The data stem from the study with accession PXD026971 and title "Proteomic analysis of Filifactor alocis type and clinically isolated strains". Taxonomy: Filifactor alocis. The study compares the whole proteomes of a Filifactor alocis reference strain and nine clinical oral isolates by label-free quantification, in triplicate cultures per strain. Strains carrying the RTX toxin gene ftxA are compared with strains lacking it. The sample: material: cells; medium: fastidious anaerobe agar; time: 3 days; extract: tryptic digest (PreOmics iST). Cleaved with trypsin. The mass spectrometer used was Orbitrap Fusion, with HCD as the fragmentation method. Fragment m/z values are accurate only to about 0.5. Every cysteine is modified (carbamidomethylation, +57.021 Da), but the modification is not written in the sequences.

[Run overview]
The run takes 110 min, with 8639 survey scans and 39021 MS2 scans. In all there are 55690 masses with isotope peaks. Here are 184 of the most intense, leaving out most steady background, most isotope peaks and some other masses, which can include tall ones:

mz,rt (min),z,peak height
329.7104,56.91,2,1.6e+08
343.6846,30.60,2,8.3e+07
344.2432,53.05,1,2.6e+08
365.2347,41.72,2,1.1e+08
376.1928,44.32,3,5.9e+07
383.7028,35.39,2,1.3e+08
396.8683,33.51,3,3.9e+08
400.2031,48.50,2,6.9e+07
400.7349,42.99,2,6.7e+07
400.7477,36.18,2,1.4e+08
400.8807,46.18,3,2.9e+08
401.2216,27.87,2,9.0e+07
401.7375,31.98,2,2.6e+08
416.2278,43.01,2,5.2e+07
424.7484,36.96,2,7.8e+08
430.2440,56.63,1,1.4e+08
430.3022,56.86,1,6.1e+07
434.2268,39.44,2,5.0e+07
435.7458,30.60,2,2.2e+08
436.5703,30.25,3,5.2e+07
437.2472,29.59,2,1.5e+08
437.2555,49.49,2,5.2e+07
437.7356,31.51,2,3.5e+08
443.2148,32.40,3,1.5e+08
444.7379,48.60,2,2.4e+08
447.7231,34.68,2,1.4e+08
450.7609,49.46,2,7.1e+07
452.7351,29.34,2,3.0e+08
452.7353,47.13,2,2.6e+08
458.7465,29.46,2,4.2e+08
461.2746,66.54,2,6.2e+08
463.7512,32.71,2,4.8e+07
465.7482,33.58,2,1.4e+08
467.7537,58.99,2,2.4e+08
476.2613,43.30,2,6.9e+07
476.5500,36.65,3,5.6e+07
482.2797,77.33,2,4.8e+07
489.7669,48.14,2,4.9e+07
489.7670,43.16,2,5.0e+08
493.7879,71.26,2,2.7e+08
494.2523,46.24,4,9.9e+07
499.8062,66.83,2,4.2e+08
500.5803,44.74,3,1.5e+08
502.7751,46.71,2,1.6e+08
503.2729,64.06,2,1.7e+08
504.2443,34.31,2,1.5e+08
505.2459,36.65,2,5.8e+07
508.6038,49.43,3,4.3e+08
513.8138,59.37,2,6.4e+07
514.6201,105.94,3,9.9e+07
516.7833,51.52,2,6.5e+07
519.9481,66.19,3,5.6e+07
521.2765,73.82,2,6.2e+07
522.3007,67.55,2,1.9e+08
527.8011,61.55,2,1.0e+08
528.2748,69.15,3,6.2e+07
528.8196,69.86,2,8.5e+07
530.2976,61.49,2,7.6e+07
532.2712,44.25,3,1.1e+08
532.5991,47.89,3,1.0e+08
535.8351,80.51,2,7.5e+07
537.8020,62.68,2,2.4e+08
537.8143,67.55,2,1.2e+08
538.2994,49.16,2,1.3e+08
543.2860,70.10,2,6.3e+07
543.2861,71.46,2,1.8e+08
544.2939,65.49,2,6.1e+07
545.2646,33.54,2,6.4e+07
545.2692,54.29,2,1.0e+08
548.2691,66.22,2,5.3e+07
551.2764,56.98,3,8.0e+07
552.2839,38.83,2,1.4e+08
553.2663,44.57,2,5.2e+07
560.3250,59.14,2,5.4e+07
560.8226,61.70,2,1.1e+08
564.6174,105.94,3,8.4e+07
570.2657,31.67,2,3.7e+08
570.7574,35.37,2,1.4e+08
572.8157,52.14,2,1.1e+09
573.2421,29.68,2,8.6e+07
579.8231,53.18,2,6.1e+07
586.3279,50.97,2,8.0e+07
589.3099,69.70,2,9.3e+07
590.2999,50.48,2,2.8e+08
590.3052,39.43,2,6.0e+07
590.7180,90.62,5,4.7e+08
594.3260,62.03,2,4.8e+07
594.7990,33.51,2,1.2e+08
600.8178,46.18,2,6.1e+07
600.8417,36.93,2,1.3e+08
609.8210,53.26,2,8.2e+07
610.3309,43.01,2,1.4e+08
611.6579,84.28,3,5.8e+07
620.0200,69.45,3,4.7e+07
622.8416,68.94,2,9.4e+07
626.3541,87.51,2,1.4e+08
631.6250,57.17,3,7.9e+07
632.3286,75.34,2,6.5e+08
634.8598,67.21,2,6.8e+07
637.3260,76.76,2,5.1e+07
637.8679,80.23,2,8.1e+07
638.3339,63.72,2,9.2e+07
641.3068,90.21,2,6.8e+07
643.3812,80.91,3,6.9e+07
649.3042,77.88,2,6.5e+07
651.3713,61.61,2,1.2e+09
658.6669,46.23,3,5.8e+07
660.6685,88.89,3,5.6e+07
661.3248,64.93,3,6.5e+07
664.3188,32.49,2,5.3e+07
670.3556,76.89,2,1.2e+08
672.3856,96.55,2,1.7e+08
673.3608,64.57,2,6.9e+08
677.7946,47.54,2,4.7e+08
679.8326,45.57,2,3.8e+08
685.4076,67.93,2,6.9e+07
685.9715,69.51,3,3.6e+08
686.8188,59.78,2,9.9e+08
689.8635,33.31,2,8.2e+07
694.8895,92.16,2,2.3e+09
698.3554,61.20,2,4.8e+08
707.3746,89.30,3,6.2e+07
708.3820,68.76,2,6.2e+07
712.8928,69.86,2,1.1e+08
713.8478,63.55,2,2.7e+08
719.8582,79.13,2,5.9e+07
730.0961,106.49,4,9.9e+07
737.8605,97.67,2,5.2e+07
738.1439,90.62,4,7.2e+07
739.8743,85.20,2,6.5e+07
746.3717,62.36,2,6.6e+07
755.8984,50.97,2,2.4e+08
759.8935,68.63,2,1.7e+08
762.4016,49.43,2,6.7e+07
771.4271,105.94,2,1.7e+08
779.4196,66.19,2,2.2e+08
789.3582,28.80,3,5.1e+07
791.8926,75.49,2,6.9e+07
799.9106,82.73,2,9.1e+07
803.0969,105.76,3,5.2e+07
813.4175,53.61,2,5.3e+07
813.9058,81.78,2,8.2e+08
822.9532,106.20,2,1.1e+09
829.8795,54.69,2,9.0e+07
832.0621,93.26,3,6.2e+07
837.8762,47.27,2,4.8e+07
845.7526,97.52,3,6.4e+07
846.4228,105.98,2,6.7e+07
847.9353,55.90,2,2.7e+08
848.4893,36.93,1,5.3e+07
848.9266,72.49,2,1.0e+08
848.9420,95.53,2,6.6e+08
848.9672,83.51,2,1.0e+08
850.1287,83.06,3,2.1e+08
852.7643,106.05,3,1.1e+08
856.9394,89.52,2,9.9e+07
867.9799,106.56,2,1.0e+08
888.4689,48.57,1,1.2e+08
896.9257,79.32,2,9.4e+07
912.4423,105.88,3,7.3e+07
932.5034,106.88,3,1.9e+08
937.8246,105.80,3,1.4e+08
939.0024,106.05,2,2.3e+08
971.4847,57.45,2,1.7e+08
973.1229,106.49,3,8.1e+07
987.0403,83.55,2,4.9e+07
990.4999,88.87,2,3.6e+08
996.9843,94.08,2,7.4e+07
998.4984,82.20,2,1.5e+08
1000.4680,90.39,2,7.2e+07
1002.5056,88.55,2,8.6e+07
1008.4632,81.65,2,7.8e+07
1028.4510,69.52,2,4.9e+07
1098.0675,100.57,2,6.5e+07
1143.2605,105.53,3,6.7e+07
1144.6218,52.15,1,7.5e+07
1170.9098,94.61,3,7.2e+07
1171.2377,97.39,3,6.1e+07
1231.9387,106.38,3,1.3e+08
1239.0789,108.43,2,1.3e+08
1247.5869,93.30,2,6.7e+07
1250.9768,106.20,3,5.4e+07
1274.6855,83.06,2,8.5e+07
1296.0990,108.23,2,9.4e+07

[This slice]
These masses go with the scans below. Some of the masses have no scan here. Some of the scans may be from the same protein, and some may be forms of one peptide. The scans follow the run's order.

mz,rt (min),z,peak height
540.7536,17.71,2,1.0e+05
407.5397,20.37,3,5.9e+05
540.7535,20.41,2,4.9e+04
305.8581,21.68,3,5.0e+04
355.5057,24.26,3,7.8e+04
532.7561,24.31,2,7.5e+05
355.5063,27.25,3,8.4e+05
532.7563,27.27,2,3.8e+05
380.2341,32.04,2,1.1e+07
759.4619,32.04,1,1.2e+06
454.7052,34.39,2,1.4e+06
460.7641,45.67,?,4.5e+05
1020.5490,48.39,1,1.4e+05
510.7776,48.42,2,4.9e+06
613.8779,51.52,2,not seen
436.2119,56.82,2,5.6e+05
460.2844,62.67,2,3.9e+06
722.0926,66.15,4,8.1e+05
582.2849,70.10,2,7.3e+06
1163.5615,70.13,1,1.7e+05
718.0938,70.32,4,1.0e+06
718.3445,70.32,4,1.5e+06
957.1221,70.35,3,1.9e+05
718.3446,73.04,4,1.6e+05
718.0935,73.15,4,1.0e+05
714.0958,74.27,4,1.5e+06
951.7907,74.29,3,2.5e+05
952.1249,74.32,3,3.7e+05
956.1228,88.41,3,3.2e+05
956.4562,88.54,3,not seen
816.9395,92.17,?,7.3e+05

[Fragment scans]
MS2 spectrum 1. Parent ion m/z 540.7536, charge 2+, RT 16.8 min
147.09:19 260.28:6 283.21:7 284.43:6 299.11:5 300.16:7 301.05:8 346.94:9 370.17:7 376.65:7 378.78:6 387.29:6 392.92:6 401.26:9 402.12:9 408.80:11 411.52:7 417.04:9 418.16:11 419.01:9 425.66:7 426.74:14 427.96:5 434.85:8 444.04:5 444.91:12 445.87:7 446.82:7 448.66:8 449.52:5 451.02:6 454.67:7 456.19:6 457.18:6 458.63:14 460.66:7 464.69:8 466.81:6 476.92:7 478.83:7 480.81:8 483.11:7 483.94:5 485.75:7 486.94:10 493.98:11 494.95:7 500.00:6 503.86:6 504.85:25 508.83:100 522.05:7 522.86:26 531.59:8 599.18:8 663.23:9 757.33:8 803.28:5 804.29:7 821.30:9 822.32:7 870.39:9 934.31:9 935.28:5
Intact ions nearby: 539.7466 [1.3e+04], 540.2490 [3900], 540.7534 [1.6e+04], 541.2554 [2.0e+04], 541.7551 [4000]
Fragment annotation: y1 147.09, y4 418.16, b5 663.23, b7 821.30, b3 or y4-NH3 401.26, b8 934.31, b7-NH3 804.29, y2 260.28, b8 iso1 935.28, b7-H2O 803.28
Candidate: REDM[+15.9949]DASLK
Confidence: 0.99
Protein: 2,4-diaminopentanoate dehydrogenase C-terminal domain-containing protein (HMPREF0389_01077, D6GQV1)

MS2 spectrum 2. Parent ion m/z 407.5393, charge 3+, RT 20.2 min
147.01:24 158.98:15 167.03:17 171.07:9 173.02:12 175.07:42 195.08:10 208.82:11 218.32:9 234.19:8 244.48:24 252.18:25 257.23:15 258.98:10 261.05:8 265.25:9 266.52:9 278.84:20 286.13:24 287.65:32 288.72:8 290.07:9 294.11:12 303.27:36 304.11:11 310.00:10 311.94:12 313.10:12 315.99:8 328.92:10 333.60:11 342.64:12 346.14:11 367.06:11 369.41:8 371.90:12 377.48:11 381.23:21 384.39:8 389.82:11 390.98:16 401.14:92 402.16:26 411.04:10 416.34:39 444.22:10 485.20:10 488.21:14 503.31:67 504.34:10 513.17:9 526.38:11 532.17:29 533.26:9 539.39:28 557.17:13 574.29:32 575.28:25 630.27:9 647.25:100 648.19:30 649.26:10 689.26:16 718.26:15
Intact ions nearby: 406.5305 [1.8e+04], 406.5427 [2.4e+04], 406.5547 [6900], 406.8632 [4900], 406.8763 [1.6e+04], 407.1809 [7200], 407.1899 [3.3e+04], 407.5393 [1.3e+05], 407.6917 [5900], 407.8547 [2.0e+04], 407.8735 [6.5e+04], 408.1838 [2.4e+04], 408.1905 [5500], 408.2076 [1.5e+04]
Fragment annotation: b5 647.25, b3 401.14, y4 503.31, y1 175.07, y3 416.34, y2 303.27, y5 574.29, y5 2+ 287.65, b5 iso1 648.19, b4 532.17, b3 iso1 402.16, b2 286.13, b6 718.26, y4 iso1 504.34, b4 iso1 533.26
Candidate: REDMDASLKR
Confidence: 0.99
Protein: 2,4-diaminopentanoate dehydrogenase C-terminal domain-containing protein (HMPREF0389_01077, D6GQV1)

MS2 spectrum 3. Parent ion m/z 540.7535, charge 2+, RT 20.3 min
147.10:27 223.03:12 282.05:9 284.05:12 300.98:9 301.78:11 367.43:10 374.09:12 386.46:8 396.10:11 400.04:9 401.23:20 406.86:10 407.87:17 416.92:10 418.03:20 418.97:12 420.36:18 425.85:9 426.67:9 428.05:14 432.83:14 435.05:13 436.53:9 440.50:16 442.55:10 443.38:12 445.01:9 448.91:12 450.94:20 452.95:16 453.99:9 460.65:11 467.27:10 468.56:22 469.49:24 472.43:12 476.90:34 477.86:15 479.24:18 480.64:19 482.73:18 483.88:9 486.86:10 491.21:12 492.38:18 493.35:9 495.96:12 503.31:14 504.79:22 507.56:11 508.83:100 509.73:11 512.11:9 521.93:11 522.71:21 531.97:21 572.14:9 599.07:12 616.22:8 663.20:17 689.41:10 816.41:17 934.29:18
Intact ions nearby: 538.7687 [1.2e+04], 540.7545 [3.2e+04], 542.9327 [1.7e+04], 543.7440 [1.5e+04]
Same precursor as scan 1, but 4 min later. Recurring here: scan 1's b5, b8 and y1.
Fragment annotation: y1 147.10, precursor-H2O 2+ 531.97, b3 401.23, b8 934.29, b5 663.20
Candidate: REDM[+15.9949]DASLK
Confidence: 0.90
Protein: 2,4-diaminopentanoate dehydrogenase C-terminal domain-containing protein (HMPREF0389_01077, D6GQV1)

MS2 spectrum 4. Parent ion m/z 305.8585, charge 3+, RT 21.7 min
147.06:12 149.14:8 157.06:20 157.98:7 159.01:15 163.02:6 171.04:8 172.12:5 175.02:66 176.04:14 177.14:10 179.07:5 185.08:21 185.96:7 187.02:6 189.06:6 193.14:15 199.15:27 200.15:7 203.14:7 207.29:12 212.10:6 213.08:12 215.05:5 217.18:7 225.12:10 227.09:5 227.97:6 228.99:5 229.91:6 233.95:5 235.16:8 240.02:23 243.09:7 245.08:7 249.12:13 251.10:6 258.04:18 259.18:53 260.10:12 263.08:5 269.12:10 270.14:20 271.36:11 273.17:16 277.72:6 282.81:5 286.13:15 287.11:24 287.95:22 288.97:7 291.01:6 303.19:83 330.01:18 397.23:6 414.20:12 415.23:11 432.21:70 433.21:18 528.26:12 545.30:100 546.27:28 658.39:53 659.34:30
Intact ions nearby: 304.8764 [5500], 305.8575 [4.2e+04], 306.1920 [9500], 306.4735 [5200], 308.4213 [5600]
Fragment annotation: y4 545.30, y2 303.19, y3 432.21, y1 175.02, y5 658.39, y5 iso1 659.34, y4 iso1 546.27, y1-H2O 157.06, y3 iso1 433.21, b3 258.04, y5 2+ 330.01, y4 2+ 273.17, b2 159.01, y2-NH3 286.13, y4-NH3 528.26, y3-H2O 414.20
Candidate: TGVIIEKR
Confidence: 0.95
Protein: 2,4-diaminopentanoate dehydrogenase C-terminal domain-containing protein (HMPREF0389_01077, D6GQV1)

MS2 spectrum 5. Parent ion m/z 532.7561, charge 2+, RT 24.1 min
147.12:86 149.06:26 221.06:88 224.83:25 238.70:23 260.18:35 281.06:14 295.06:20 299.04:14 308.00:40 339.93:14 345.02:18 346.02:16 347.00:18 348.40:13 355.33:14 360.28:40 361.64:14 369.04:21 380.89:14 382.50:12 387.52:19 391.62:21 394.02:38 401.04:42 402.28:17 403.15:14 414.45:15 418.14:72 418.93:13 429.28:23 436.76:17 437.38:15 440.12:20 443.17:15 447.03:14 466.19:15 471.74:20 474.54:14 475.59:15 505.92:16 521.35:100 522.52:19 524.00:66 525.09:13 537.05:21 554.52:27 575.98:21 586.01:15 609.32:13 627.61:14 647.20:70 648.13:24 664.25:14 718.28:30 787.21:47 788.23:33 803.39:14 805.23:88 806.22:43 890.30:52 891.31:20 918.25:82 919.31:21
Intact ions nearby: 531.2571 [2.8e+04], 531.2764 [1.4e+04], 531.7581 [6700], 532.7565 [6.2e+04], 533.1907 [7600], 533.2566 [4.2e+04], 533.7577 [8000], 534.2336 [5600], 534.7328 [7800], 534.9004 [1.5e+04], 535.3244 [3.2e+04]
Compared with scan 3, this peptide measures about 15.99 Da lighter. Shared peaks include that scan's b3 and y1. Shifted by that mass: scan 3's b5 to 647.20, b8 to 918.25.
Fragment annotation: b7 805.23, y1 147.12, b8 918.25, y4 418.14, b5 647.20, precursor-H2O 2+ 524.00, b7-H2O 787.21, b7 iso1 806.22, b3 401.04, y2 260.18, b6 718.28, b5 iso1 648.13, b8 iso1 919.31, y3 347.00, y6 664.25
Candidate: REDMDASLK
Confidence: 0.99
Protein: 2,4-diaminopentanoate dehydrogenase C-terminal domain-containing protein (HMPREF0389_01077, D6GQV1)

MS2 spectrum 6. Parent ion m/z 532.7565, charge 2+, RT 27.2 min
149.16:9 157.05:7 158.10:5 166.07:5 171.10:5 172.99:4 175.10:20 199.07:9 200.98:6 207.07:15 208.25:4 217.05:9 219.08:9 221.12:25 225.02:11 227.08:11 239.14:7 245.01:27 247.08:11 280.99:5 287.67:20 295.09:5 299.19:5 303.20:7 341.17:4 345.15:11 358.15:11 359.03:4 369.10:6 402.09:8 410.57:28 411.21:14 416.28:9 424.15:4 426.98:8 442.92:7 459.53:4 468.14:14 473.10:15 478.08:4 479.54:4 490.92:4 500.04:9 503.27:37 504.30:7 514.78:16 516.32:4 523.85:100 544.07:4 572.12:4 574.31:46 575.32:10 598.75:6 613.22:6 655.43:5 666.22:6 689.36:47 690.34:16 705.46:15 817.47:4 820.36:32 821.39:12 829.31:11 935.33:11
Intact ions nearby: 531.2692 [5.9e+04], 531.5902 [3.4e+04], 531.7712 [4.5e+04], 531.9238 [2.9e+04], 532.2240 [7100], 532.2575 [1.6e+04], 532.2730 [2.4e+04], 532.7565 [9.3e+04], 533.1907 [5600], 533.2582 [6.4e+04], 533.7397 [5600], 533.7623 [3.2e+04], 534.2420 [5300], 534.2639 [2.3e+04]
Against scan 2, the neutral mass is about 156.10 Da lighter. Recurring here: scan 2's y1, y2, y3, y4, y5 and y5 2+. Moved by the same mass: that scan's b3 to 245.01 (b2 here).
Fragment annotation: precursor-H2O 2+ 523.85, y6 689.36, y5 574.31, y4 503.27, y7 820.36, y7 2+ 410.57, b2 245.01, y1 175.10, y5 2+ 287.67, y6 iso1 690.34, b4-H2O 473.10, y8 2+ 468.14, y7 iso1 821.39, b2-H2O 227.08, y8 935.33, b3-H2O 358.15, y6 2+ 345.15, y5 iso1 575.32, y3 416.28, a2 217.05, y1-H2O 157.05, y2 303.20, y4 iso1 504.30, b5-H2O 544.07
Candidate: EDMDASLKR
Confidence: 0.99
Protein: 2,4-diaminopentanoate dehydrogenase C-terminal domain-containing protein (HMPREF0389_01077, D6GQV1)

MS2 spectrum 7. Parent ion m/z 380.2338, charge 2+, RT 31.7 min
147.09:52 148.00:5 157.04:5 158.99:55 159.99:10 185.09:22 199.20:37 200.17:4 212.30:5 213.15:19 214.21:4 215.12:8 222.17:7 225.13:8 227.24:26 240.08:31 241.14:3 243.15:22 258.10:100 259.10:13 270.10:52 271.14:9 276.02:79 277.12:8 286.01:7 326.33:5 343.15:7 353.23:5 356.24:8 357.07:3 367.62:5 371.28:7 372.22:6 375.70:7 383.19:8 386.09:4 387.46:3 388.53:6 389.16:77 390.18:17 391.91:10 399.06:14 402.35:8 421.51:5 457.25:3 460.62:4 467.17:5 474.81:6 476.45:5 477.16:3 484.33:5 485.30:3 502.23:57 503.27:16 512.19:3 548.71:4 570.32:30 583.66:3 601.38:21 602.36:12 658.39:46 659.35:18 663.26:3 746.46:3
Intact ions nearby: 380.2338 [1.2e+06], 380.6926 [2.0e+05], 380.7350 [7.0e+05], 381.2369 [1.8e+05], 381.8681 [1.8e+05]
Compared with scan 4, the neutral mass is about 156.10 Da lighter. The peaks in common include scan 4's b2 and b3. Moved by the same mass: that scan's y2 to 147.09 (y1 here), y3 to 276.02 (y2 here), y4 to 389.16 (y3 here), y5 to 502.23 (y4 here).
Fragment annotation: b3 258.10, y2 276.02, y3 389.16, y4 502.23, b2 158.99, y1 147.09, y6 658.39, b3-H2O 240.08, y5 601.38, y6 iso1 659.35, y3 iso1 390.18, y4 iso1 503.27, a4 343.15, b4-H2O 353.23
Candidate: TGVIIEK
Confidence: 0.99
Protein: 2,4-diaminopentanoate dehydrogenase C-terminal domain-containing protein (HMPREF0389_01077, D6GQV1)

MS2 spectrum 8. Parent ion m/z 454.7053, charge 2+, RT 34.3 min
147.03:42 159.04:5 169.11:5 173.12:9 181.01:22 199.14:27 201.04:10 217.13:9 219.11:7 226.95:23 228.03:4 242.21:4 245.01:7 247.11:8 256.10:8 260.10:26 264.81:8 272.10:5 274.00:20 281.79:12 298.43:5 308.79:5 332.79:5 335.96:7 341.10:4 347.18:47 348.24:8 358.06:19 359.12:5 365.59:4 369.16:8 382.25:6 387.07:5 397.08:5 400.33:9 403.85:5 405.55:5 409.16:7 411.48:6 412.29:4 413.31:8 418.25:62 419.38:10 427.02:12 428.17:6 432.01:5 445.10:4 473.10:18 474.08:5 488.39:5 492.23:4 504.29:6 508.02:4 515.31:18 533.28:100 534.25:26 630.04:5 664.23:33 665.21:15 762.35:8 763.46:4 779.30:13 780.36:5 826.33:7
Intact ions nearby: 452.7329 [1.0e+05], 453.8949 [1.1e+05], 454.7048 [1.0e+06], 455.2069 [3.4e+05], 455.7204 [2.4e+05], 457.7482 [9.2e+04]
Relative to scan 5, the neutral mass is about 156.10 Da lighter. Shared peaks include that scan's y1, y2, y3, y4 and y6. Moved by the same mass: that scan's b3 to 245.01 (b2 here).
Fragment annotation: y5 533.28, y4 418.25, y3 347.18, y1 147.03, y6 664.23, y2 260.10, y5 iso1 534.25, b2-H2O 226.95, b3-H2O 358.06, y5-H2O 515.31, b4-H2O 473.10, y6 iso1 665.21, y7 779.30, y4 iso1 419.38, a2 217.13, b7 or y7-NH3 762.35, b2 245.01, b3-H2O iso1 359.12, y7 iso1 780.36, b4-H2O iso1 474.08, y2-H2O 242.21
Candidate: EDMDASLK
Confidence: 0.99
Protein: 2,4-diaminopentanoate dehydrogenase C-terminal domain-containing protein (HMPREF0389_01077, D6GQV1)

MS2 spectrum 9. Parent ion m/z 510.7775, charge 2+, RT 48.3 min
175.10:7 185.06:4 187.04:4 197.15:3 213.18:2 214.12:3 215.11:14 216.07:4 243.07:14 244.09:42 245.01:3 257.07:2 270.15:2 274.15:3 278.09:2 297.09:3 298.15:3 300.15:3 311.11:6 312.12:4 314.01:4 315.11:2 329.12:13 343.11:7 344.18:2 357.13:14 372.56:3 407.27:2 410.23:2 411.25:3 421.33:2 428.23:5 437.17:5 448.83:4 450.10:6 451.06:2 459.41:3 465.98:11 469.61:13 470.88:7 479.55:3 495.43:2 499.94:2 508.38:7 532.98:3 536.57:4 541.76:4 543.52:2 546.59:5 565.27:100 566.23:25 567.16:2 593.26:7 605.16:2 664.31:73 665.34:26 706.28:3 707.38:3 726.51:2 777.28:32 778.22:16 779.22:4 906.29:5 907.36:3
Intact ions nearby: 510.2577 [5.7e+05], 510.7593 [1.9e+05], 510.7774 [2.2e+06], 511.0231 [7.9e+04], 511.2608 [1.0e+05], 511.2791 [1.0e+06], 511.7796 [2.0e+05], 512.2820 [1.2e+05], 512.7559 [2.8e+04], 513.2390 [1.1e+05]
Fragment annotation: y5 565.27, y6 664.31, b3 244.09, y7 777.28, y6 iso1 665.34, y7 iso1 778.22, b4 357.13, a4 329.12, y4 508.38, y1 175.10, y3 437.17, a5 428.23, y2 274.15, y2-NH3 257.07
Candidate: GGEIVGAYVR
Confidence: 0.99
Protein: 2,4-diaminopentanoate dehydrogenase C-terminal domain-containing protein (HMPREF0389_01077, D6GQV1)

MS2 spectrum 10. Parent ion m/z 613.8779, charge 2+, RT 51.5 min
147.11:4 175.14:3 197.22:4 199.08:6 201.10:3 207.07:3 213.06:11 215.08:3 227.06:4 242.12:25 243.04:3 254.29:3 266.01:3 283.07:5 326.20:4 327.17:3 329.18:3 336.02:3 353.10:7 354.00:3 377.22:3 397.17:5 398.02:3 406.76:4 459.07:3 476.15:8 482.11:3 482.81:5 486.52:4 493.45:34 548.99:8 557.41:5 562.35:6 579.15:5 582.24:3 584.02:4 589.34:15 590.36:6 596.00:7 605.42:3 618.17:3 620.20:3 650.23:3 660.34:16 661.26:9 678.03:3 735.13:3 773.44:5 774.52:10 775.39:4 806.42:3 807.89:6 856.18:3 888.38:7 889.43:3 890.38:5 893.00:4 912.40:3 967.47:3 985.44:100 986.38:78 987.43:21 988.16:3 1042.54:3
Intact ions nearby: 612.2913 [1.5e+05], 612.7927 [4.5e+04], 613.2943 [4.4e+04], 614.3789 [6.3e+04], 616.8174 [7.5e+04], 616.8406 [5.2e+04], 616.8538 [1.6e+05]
Fragment annotation: y9 985.44, y9 iso1 986.38, y9 2+ 493.45, b2 242.12, y6 660.34, y5 589.34, y6 iso1 661.26, y4 476.15, y8 888.38, y5 iso1 590.36, y7 773.44, y3 377.22, y9-H2O 967.47, y8 iso1 889.43, y1 175.14
Candidate: LKPDIAIVTTR
Confidence: 0.99
Protein: 2,4-diaminopentanoate dehydrogenase C-terminal domain-containing protein (HMPREF0389_01077, D6GQV1)

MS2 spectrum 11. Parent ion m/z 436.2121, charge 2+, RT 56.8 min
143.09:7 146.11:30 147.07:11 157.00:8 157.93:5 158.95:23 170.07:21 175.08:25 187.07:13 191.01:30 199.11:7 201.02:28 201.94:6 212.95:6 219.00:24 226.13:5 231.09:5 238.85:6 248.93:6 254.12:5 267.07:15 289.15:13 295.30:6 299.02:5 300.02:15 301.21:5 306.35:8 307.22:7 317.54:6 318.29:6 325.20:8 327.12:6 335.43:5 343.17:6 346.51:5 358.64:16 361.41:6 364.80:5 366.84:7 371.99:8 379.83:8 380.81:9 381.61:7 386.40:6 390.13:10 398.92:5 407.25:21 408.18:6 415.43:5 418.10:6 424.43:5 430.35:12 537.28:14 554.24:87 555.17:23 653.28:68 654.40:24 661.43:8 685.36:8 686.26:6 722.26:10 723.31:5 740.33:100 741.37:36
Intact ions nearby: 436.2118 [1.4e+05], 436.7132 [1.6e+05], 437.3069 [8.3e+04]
Fragment annotation: y6 740.33, y4 554.24, y5 653.28, y6 iso1 741.37, a2 191.01, b2-H2O 201.02, y1 175.08, y5 iso1 654.40, b2 219.00, y4 iso1 555.17, y3 407.25, b3-H2O 300.02, y2-NH3 289.15, y3-NH3 390.13, y1-H2O 157.00, y3 iso1 408.18, y5 2+ 327.12
Candidate: MSVFTMR
Confidence: 0.99
Protein: 2,4-diaminopentanoate dehydrogenase C-terminal domain-containing protein (HMPREF0389_01077, D6GQV1)

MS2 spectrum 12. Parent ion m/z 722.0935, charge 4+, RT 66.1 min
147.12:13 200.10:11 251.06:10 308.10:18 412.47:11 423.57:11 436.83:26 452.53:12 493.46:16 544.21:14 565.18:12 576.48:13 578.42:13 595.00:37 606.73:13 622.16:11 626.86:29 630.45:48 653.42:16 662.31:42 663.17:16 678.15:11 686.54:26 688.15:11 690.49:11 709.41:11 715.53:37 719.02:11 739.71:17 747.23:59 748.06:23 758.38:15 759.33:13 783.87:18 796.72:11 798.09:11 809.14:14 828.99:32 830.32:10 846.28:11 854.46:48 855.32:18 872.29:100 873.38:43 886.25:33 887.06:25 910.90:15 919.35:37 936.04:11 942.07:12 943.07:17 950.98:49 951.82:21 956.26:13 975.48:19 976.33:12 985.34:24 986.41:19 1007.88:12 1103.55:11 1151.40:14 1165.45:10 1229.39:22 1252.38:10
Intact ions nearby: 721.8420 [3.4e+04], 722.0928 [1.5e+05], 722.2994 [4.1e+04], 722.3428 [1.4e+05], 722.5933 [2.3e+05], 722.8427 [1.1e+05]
Fragment annotation: b8 872.29, y15 2+ 747.23, y18 2+ 950.98, b8 iso1 873.38, y13 2+ 662.31, y17 2+ 886.25, y16 2+ 828.99, y12 2+ 626.86, b8 2+ 436.83, b9 985.34, b11 1229.39, b9 iso1 986.41, b3 308.10, b7 or y21-H2O 3+ 758.38, y11 1151.40, y19 2+ 1007.88, y5 565.18, y8 2+ 423.57, y14 2+ 719.02, y8 846.28, y12 1252.38, b2 251.06
Candidate: IHGISSYNIEDYGLATASM[+15.9949]HGSGLTM[+15.9949]K
Confidence: 0.99
Protein: 2,4-diaminopentanoate dehydrogenase C-terminal domain-containing protein (HMPREF0389_01077, D6GQV1)

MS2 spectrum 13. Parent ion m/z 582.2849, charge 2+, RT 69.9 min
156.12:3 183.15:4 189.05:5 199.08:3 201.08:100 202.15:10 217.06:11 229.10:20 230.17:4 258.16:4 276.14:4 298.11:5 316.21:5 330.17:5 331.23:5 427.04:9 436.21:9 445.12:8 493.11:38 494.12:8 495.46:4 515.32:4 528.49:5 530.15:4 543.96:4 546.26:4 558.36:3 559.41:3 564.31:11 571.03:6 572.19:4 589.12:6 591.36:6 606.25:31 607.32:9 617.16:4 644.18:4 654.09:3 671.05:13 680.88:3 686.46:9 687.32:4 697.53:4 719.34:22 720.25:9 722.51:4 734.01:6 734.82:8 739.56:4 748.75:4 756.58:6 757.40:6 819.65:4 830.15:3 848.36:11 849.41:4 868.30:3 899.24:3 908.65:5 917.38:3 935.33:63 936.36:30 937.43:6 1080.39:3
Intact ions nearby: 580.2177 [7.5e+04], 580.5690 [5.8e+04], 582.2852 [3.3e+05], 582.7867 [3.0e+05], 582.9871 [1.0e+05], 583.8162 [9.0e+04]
Fragment annotation: a2 201.08, y8 935.33, y4 493.11, y5 606.25, y8 iso1 936.36, y6 719.34, b2 229.10, y7 848.36, b4-H2O 427.04, y6 iso1 720.25, y5 iso1 607.32, y3 436.21, b4 445.12, y4 iso1 494.12, y5-NH3 589.12, b3 316.21, b3-H2O 298.11, y2-H2O 258.16, y2 276.14, y7 iso1 849.41, b5 558.36, y8-H2O 917.38
Candidate: DISELIGCEK
Confidence: 0.99
Protein: 2,4-diaminopentanoate dehydrogenase C-terminal domain-containing protein (HMPREF0389_01077, D6GQV1)

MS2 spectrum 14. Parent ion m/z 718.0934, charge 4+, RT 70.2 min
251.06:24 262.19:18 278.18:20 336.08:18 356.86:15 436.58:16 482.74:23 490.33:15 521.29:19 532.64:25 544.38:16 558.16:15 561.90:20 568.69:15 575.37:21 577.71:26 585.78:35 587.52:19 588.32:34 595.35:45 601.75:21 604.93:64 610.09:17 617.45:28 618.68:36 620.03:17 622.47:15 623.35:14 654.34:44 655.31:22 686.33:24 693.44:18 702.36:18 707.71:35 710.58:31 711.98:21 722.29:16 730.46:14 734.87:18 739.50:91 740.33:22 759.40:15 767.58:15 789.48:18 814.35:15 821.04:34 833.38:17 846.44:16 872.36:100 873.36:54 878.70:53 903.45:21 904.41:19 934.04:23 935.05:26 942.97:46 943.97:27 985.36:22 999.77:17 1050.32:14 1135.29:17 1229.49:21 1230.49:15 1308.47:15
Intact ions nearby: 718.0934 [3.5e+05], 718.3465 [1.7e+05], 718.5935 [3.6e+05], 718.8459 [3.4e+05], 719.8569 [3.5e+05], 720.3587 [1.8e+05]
Compared with scan 12, the neutral mass is about 16.00 Da lighter. Shared peaks include scan 12's b2, b8, b9 and b11. Shifted by that mass, divided by the ion's charge: scan 12's y11 to 1135.29, y12 2+ to 618.68, y13 2+ to 654.34, y14 2+ to 710.58, y15 2+ to 739.50.
Fragment annotation: b8 872.36, y15 2+ 739.50, b8 iso1 873.36, y17 2+ 878.70, y18 2+ 942.97, b6 595.35, y13 2+ 654.34, y12 2+ 618.68, y16 2+ 821.04, y14 2+ 710.58, y10 2+ 532.64, b2 251.06, b9 985.36, b17 2+ 903.45, b11 1229.49, y2 278.18, y7 693.44, y11 1135.29, y19 2+ 999.77, b8 2+ or y13 3+ 436.58, b11 iso1 1230.49
Candidate: IHGISSYNIEDYGLATASM[+15.9949]HGSGLTMK
Confidence: 0.75
Competing matches: IHGISSYNIEDYGLATASMHGSGLTM[+15.9949]K 0.20
The peaks do not settle the modification site.
Protein: 2,4-diaminopentanoate dehydrogenase C-terminal domain-containing protein (HMPREF0389_01077, D6GQV1)

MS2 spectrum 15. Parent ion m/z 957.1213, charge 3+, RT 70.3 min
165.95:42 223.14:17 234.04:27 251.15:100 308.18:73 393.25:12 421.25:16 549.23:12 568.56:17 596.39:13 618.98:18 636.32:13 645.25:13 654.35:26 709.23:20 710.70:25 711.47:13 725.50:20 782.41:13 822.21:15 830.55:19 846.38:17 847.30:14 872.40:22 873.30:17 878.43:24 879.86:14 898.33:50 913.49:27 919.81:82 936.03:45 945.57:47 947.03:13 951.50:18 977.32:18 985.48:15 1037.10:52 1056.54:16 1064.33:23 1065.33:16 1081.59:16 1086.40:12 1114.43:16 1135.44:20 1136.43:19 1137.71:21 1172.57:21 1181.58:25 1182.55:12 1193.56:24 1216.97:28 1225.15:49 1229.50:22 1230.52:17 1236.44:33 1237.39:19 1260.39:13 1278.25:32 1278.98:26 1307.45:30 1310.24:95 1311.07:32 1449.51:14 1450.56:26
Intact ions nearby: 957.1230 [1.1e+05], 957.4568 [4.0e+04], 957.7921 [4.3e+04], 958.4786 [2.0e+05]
Against scan 12, this peptide measures about 16.00 Da lighter. Recurring here: that scan's b2, b3, b8, b9 and b11. Shifted by that mass, divided by the ion's charge: that scan's y5 to 549.23, y11 to 1135.44, y12 to 1236.44, y12 2+ to 618.98, y13 2+ to 654.35.
Fragment annotation: b2 251.15, y25 2+ 1310.24, y26 3+ 919.81, b3 308.18, y23 2+ 1225.15, y12 1236.44, y13 1307.45, y13 2+ 654.35, y22 2+ 1181.58, y14 2+ 710.70, y17 2+ 878.43, y10 1064.33, b11 1229.50, b8 872.40, y22-H2O 2+ 1172.57, b13 2+ 725.50, y11 1135.44, y12 iso1 1237.39, y12 2+ 618.98, y9 977.32, b11 iso1 1230.52, a2 223.14, b4 421.25, y20 2+ 1056.54, y10 iso1 1065.33, b10 1114.43, b9 985.48, b13 1449.51, y6 636.32, b18 2+ 947.03, y13-H2O 2+ 645.25, y5 549.23, a10 1086.40
Candidate: IHGISSYNIEDYGLATASM[+15.9949]HGSGLTMK
Confidence: 0.65
Competing matches: IHGISSYNIEDYGLATASMHGSGLTM[+15.9949]K 0.35
The peaks do not settle the modification site.
Protein: 2,4-diaminopentanoate dehydrogenase C-terminal domain-containing protein (HMPREF0389_01077, D6GQV1)

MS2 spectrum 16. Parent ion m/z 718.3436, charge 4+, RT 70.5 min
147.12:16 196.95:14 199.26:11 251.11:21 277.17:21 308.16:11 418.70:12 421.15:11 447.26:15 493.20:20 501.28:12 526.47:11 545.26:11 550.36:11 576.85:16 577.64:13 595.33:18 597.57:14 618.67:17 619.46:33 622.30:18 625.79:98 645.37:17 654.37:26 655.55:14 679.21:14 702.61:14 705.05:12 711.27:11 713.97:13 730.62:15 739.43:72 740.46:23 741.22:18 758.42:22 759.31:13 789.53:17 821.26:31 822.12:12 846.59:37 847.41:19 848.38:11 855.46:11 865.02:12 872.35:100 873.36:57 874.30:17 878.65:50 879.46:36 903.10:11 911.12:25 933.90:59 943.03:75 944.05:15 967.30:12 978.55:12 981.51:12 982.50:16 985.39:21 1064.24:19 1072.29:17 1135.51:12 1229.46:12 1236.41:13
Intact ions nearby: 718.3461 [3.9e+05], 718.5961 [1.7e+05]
Fragment annotation: b8 872.35, y18 2+ 943.03, y15 2+ 739.43, y18-H2O 2+ 933.90, b8 iso1 873.36, y17 2+ 878.65, y8 846.59, y16 2+ 821.26, y13 2+ 654.37, b7 758.42, b9 985.39, y2-NH3 277.17, b2 251.11, b9 2+ or y15 3+ 493.20, y8 iso1 847.41, b6 595.33, y1 147.12, y12 1236.41, b7 iso1 759.31, b11 1229.46, y11 1135.51, b4 421.15, y14 2+ 711.27, b8-NH3 855.46, b3 308.16
Candidate: IHGISSYNIEDYGLATASMHGSGLTM[+15.9949]K isolated at M+1
Confidence: 0.90
Competing matches: IHGISSYNIEDYGLATASM[+15.9949]HGSGLTMK isolated at M+1 0.05
The peaks do not settle the modification site.
Protein: 2,4-diaminopentanoate dehydrogenase C-terminal domain-containing protein (HMPREF0389_01077, D6GQV1)

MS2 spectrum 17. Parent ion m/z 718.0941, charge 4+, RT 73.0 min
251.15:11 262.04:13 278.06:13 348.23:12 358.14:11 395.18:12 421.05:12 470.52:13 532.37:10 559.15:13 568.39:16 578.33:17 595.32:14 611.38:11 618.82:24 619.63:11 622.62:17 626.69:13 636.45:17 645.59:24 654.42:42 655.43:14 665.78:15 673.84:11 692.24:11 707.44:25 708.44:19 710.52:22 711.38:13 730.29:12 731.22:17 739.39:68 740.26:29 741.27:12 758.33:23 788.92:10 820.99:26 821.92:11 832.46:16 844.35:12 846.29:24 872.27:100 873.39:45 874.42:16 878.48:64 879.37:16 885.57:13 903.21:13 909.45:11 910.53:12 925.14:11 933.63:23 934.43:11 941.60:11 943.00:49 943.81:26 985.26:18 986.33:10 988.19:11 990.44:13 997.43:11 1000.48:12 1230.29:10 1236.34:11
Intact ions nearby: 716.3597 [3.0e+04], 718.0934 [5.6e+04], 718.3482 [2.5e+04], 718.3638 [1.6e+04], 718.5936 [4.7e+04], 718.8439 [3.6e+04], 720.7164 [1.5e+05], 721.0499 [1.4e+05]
Against scan 12, this peptide measures about 16.00 Da lighter. Recurring here: scan 12's b2, b8, b9 and y8. Shifted by that mass, divided by the ion's charge: that scan's y12 to 1236.34, y12 2+ to 618.82, y13 2+ to 654.42, y15 2+ to 739.39, y16 2+ to 820.99.
Fragment annotation: b8 872.27, y15 2+ 739.39, y17 2+ 878.48, y18 2+ 943.00, b8 iso1 873.39, y13 2+ 654.42, y16 2+ 820.99, y12 2+ 618.82, y8 846.29, b7 758.33, b9 985.26, y11 2+ 568.39, b6 595.32, a7 or y15-H2O 2+ 730.29, y3 395.18, b4 421.05, b2 251.15, y12 1236.34, y7-NH3 692.24, b9 iso1 986.33
Candidate: IHGISSYNIEDYGLATASMHGSGLTM[+15.9949]K
Confidence: 0.80
Competing matches: IHGISSYNIEDYGLATASM[+15.9949]HGSGLTMK 0.20
The peaks do not settle the modification site.
Protein: 2,4-diaminopentanoate dehydrogenase C-terminal domain-containing protein (HMPREF0389_01077, D6GQV1)

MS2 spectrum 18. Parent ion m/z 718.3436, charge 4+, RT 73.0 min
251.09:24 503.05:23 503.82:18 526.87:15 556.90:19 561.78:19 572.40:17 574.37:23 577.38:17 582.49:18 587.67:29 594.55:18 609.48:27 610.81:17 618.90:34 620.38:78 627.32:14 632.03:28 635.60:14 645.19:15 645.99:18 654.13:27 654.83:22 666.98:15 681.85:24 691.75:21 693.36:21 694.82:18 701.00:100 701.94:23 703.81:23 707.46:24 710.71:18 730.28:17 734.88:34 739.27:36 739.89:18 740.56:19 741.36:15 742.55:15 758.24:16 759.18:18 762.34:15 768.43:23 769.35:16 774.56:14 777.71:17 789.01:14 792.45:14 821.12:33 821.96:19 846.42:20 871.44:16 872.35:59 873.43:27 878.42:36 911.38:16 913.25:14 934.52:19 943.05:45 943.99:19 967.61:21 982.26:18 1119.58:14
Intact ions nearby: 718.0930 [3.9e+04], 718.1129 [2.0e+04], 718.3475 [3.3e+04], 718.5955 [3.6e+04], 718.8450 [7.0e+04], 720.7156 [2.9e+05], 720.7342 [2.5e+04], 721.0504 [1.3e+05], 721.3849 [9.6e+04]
Fragment annotation: b8 872.35, y18 2+ 943.05, y17 2+ 878.42, y15 2+ 739.27, y12 2+ 618.90, y16 2+ 821.12, b8 iso1 873.43, b2 251.09, y7 693.36, y14 2+ 710.71, b6-H2O 577.38, b7 758.24
Candidate: IHGISSYNIEDYGLATASM[+15.9949]HGSGLTMK isolated at M+1
Confidence: 0.65
Competing matches: IHGISSYNIEDYGLATASMHGSGLTM[+15.9949]K isolated at M+1 0.35
The peaks do not settle the modification site.
Protein: 2,4-diaminopentanoate dehydrogenase C-terminal domain-containing protein (HMPREF0389_01077, D6GQV1)

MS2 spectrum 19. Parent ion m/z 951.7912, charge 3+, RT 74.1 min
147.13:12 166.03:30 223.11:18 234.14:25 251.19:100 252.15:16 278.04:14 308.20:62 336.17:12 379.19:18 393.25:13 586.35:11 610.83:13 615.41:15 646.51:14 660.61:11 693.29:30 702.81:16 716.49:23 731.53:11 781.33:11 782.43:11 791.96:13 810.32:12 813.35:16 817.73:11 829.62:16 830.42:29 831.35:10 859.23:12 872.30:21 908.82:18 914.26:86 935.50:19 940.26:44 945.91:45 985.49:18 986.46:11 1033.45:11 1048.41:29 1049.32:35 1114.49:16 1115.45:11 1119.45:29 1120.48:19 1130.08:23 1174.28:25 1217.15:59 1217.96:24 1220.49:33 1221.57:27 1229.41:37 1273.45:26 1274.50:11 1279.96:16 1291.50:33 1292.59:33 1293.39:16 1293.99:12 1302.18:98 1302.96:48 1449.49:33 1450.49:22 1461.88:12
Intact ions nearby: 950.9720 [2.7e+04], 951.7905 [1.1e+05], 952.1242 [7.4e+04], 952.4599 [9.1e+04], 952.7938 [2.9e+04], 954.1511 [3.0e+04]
Compared with scan 12, this peptide measures about 31.99 Da lighter. Shared peaks include that scan's b2, b3, b8, b9 and b11. Moved by the same mass, divided by the ion's charge: that scan's y11 to 1119.45, y12 to 1220.49, y12 2+ to 610.83, y13 2+ to 646.51, y14 2+ to 702.81.
Fragment annotation: b2 251.19, y25 2+ 1302.18, y26 3+ 914.26, b3 308.20, y23 2+ 1217.15, precursor-H2O 3+ 945.91, b11 1229.41, y12 1220.49, y13 iso1 1292.59, y13 1291.50, b13 1449.49, y7 693.29, y8 830.42, y11 1119.45, y10 1048.41, y12 iso1 1221.57, y24 2+ or y13-H2O 1273.45, b13-H2O 2+ 716.49, y21 2+ 1130.08, b13 iso1 1450.49, b8 872.30, y11 iso1 1120.48, b9 985.49, y3 379.19, a2 223.11, b10 1114.49, y8-NH3 or y16 2+ 813.35, y14 2+ 702.81, b11 2+ 615.41, y2 278.04, y13 2+ 646.51, y12 2+ 610.83, a4 393.25, y1 147.13, b15 2+ 817.73, y15 2+ 731.53, b9 iso1 986.46, b10 iso1 1115.45, y8 iso1 831.35
Candidate: IHGISSYNIEDYGLATASMHGSGLTMK
Confidence: 0.99
Protein: 2,4-diaminopentanoate dehydrogenase C-terminal domain-containing protein (HMPREF0389_01077, D6GQV1)

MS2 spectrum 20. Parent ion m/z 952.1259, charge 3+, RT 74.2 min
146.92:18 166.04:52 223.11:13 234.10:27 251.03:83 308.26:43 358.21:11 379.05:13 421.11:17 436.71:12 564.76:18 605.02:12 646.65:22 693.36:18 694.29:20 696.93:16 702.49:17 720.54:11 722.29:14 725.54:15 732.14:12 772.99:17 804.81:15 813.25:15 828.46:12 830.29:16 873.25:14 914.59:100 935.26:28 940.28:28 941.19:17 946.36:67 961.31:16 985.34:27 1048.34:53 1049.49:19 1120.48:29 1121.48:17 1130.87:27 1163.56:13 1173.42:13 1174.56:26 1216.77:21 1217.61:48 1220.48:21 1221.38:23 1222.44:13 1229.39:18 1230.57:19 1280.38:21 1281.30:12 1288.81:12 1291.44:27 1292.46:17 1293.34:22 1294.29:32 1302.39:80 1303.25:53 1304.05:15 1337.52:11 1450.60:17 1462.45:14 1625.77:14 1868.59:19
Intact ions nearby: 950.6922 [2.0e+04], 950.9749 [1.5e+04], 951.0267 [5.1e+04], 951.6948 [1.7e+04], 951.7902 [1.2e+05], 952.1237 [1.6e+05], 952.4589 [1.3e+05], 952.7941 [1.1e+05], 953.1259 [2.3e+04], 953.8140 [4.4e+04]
Fragment annotation: y26 3+ 914.59, b2 251.03, y25 2+ 1302.39, y10 1048.34, b3 308.26, y18 2+ 935.26, b9 985.34, y13 1291.44, y13 2+ 646.65, y12 1220.48, y23 2+ 1216.77, y10 iso1 1049.49, y1 146.92, b11 1229.39, b4 421.11, b14-H2O 2+ 772.99, y13 iso1 1292.46, b12 2+ 696.93, y9 961.31, y8 830.29, b13 2+ 725.54, y8-NH3 or y16 2+ 813.25, y15-H2O 2+ 722.29, a2 223.11, y3 379.05, y22 2+ 1173.42, b25 2+ 1288.81, b8 2+ 436.71
Candidate: IHGISSYNIEDYGLATASMHGSGLTMK isolated at M+1
Confidence: 0.98
Protein: 2,4-diaminopentanoate dehydrogenase C-terminal domain-containing protein (HMPREF0389_01077, D6GQV1)

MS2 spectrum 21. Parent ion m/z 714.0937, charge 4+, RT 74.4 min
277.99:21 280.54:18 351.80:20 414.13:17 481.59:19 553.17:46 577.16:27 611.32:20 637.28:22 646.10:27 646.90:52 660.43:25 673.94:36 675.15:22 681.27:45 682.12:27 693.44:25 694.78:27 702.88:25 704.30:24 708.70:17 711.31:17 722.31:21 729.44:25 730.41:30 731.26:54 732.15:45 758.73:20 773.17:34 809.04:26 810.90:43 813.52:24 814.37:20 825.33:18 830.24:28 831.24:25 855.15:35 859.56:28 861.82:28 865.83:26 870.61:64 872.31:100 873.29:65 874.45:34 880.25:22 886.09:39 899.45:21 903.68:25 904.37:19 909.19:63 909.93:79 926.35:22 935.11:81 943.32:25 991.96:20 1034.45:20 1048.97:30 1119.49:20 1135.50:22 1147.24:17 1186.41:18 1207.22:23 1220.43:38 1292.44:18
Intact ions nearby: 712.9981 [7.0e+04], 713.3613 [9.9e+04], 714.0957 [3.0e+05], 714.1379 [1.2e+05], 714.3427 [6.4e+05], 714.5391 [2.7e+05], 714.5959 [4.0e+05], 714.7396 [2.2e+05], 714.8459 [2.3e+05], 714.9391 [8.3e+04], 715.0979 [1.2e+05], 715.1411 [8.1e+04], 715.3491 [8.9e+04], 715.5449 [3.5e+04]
The same neutral mass as scan 19, at another charge and at about the same time. Recurring here: that scan's b8, y2, y8, y11, y12, y13 2+, y14 2+ and y15 2+.
Fragment annotation: b8 872.31, y18 2+ 935.11, b8 iso1 873.29, y17 2+ 870.61, y15 2+ 731.26, y12 1220.43, y20 2+ 1048.97, y8 830.24, b6-H2O 577.16, y13 2+ 646.10, y14 2+ 702.88, y9-H2O 943.32, b17 2+ 903.68, y7 or y20-H2O 3+ 693.44, y2 277.99, y11 1119.49, y19 2+ 991.96
Candidate: IHGISSYNIEDYGLATASMHGSGLTMK
Confidence: 0.99
Protein: 2,4-diaminopentanoate dehydrogenase C-terminal domain-containing protein (HMPREF0389_01077, D6GQV1)

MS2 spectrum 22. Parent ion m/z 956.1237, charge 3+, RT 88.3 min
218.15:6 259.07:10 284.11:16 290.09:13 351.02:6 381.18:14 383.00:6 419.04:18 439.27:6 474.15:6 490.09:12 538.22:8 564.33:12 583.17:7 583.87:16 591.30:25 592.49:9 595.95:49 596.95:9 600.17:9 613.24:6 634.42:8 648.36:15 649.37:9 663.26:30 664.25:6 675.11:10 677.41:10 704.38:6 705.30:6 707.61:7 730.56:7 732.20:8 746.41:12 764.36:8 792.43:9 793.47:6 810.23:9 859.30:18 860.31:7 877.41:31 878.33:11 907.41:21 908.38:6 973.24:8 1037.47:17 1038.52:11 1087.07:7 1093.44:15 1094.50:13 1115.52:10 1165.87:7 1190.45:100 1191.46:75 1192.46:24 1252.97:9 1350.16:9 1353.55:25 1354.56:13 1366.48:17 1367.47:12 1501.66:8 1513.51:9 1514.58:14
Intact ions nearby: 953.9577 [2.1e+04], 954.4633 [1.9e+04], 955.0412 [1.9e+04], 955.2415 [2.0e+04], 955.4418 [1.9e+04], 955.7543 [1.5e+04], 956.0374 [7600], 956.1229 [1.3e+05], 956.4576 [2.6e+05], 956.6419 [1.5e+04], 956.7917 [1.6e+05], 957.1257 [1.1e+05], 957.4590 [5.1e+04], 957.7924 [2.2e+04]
Fragment annotation: y10 1190.45, y10 iso1 1191.46, y10 2+ 595.95, b8 877.41, b6 663.26, y5 591.30, y11 1353.55, y8 907.41, b12 1366.48, b9 1037.47, b10 2+ 583.87, y9 1093.44, b11 2+ 648.36, y3 381.18, y11 iso1 1354.56, y9 iso1 1094.50, b5 564.33, b7-H2O 746.41, b12 iso1 1367.47, b9 iso1 1038.52, b8 iso1 878.33, y11 2+ 677.41, y5 iso1 592.49, y7 792.43, b13 1513.51, b7 764.36, y6 705.30, y2 218.15, y8 iso1 908.38, b8 2+ 439.27, b3 351.02, b6 iso1 664.25
Candidate: NHVNVVTICEEAFYPWDSNPIYAK
Confidence: 0.99
Protein: 2,4-diaminopentanoate dehydrogenase C-terminal domain-containing protein (HMPREF0389_01077, D6GQV1)

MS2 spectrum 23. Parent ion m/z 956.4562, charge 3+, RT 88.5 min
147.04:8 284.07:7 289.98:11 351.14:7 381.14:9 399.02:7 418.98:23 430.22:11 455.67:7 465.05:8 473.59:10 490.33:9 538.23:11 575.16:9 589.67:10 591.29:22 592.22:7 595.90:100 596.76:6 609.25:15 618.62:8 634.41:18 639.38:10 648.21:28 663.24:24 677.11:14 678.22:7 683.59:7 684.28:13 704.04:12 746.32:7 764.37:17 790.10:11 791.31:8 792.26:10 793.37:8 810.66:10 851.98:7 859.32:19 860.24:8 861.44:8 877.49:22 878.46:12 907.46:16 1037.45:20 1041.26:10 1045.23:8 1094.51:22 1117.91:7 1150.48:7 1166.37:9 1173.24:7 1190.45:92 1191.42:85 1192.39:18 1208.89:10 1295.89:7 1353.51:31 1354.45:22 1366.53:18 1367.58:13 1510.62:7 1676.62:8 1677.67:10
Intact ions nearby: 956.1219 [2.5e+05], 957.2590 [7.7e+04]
Fragment annotation: y10 2+ 595.90, y10 1190.45, y10 iso1 1191.42, y11 1353.51, b11 2+ 648.21, b6 663.24, y11 iso1 1354.45, y5 591.29, b8 877.49, b9 1037.45, b8-H2O 859.32, b12 1366.53, b7 764.37, y8 907.46, b12 2+ 684.28, b12 iso1 1367.58, b8 iso1 878.46, y7 792.26, b14 iso1 1677.67, b10 1166.37, y3 381.14, b14 1676.62, b4 465.05, y1 147.04, b8-H2O iso1 860.24, b7-H2O 746.32, y5 iso1 592.22, b3 351.14
Candidate: NHVNVVTICEEAFYPWDSNPIYAK isolated at M+1
Confidence: 0.99
Protein: 2,4-diaminopentanoate dehydrogenase C-terminal domain-containing protein (HMPREF0389_01077, D6GQV1)

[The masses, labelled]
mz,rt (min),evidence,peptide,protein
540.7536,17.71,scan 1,REDM[+15.9949]DASLK,"2,4-diaminopentanoate dehydrogenase C-terminal domain-containing protein (D6GQV1)"
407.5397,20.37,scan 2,REDMDASLKR,"2,4-diaminopentanoate dehydrogenase C-terminal domain-containing protein (D6GQV1)"
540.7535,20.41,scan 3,REDM[+15.9949]DASLK,"2,4-diaminopentanoate dehydrogenase C-terminal domain-containing protein (D6GQV1)"
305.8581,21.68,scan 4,TGVIIEKR,"2,4-diaminopentanoate dehydrogenase C-terminal domain-containing protein (D6GQV1)"
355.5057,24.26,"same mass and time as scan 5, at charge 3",REDMDASLK,"2,4-diaminopentanoate dehydrogenase C-terminal domain-containing protein (D6GQV1)"
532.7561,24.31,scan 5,REDMDASLK,"2,4-diaminopentanoate dehydrogenase C-terminal domain-containing protein (D6GQV1)"
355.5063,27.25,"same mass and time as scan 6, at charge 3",EDMDASLKR,"2,4-diaminopentanoate dehydrogenase C-terminal domain-containing protein (D6GQV1)"
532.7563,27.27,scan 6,EDMDASLKR,"2,4-diaminopentanoate dehydrogenase C-terminal domain-containing protein (D6GQV1)"
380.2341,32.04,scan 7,TGVIIEK,"2,4-diaminopentanoate dehydrogenase C-terminal domain-containing protein (D6GQV1)"
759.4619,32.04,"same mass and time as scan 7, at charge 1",TGVIIEK,"2,4-diaminopentanoate dehydrogenase C-terminal domain-containing protein (D6GQV1)"
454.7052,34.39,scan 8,EDMDASLK,"2,4-diaminopentanoate dehydrogenase C-terminal domain-containing protein (D6GQV1)"
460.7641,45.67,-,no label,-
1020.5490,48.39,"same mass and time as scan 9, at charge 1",GGEIVGAYVR,"2,4-diaminopentanoate dehydrogenase C-terminal domain-containing protein (D6GQV1)"
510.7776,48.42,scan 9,GGEIVGAYVR,"2,4-diaminopentanoate dehydrogenase C-terminal domain-containing protein (D6GQV1)"
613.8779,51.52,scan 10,LKPDIAIVTTR,"2,4-diaminopentanoate dehydrogenase C-terminal domain-containing protein (D6GQV1)"
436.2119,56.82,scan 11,MSVFTMR,"2,4-diaminopentanoate dehydrogenase C-terminal domain-containing protein (D6GQV1)"
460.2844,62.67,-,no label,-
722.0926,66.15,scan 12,IHGISSYNIEDYGLATASM[+15.9949]HGSGLTM[+15.9949]K,"2,4-diaminopentanoate dehydrogenase C-terminal domain-containing protein (D6GQV1)"
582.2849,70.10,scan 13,DISELIGCEK,"2,4-diaminopentanoate dehydrogenase C-terminal domain-containing protein (D6GQV1)"
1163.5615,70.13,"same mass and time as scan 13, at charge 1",DISELIGCEK,"2,4-diaminopentanoate dehydrogenase C-terminal domain-containing protein (D6GQV1)"
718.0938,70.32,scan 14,IHGISSYNIEDYGLATASM[+15.9949]HGSGLTMK (site uncertain),"2,4-diaminopentanoate dehydrogenase C-terminal domain-containing protein (D6GQV1)"
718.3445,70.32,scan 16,IHGISSYNIEDYGLATASMHGSGLTM[+15.9949]K isolated at M+1 (site uncertain),"2,4-diaminopentanoate dehydrogenase C-terminal domain-containing protein (D6GQV1)"
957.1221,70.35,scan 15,IHGISSYNIEDYGLATASM[+15.9949]HGSGLTMK (site uncertain),"2,4-diaminopentanoate dehydrogenase C-terminal domain-containing protein (D6GQV1)"
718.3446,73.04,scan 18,IHGISSYNIEDYGLATASM[+15.9949]HGSGLTMK isolated at M+1 (site uncertain),"2,4-diaminopentanoate dehydrogenase C-terminal domain-containing protein (D6GQV1)"
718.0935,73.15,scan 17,IHGISSYNIEDYGLATASMHGSGLTM[+15.9949]K (site uncertain),"2,4-diaminopentanoate dehydrogenase C-terminal domain-containing protein (D6GQV1)"
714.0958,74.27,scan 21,IHGISSYNIEDYGLATASMHGSGLTMK,"2,4-diaminopentanoate dehydrogenase C-terminal domain-containing protein (D6GQV1)"
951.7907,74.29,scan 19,IHGISSYNIEDYGLATASMHGSGLTMK,"2,4-diaminopentanoate dehydrogenase C-terminal domain-containing protein (D6GQV1)"
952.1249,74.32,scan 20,IHGISSYNIEDYGLATASMHGSGLTMK isolated at M+1,"2,4-diaminopentanoate dehydrogenase C-terminal domain-containing protein (D6GQV1)"
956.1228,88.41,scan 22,NHVNVVTICEEAFYPWDSNPIYAK,"2,4-diaminopentanoate dehydrogenase C-terminal domain-containing protein (D6GQV1)"
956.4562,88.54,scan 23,NHVNVVTICEEAFYPWDSNPIYAK isolated at M+1,"2,4-diaminopentanoate dehydrogenase C-terminal domain-containing protein (D6GQV1)"
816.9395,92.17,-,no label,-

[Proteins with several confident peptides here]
- Scans 1, 2, 3, 4, 5, 6, 7, 8, 9, 10, 11, 12, 13, 14, 15, 16, 17, 18, 19, 20, 21, 22 and 23: 12 peptides of 2,4-diaminopentanoate dehydrogenase C-terminal domain-containing protein (HMPREF0389_01077, D6GQV1). These scans cover residues 11-17, 23-32, 39-76, 92-115 and 155-181 of its 348 residues.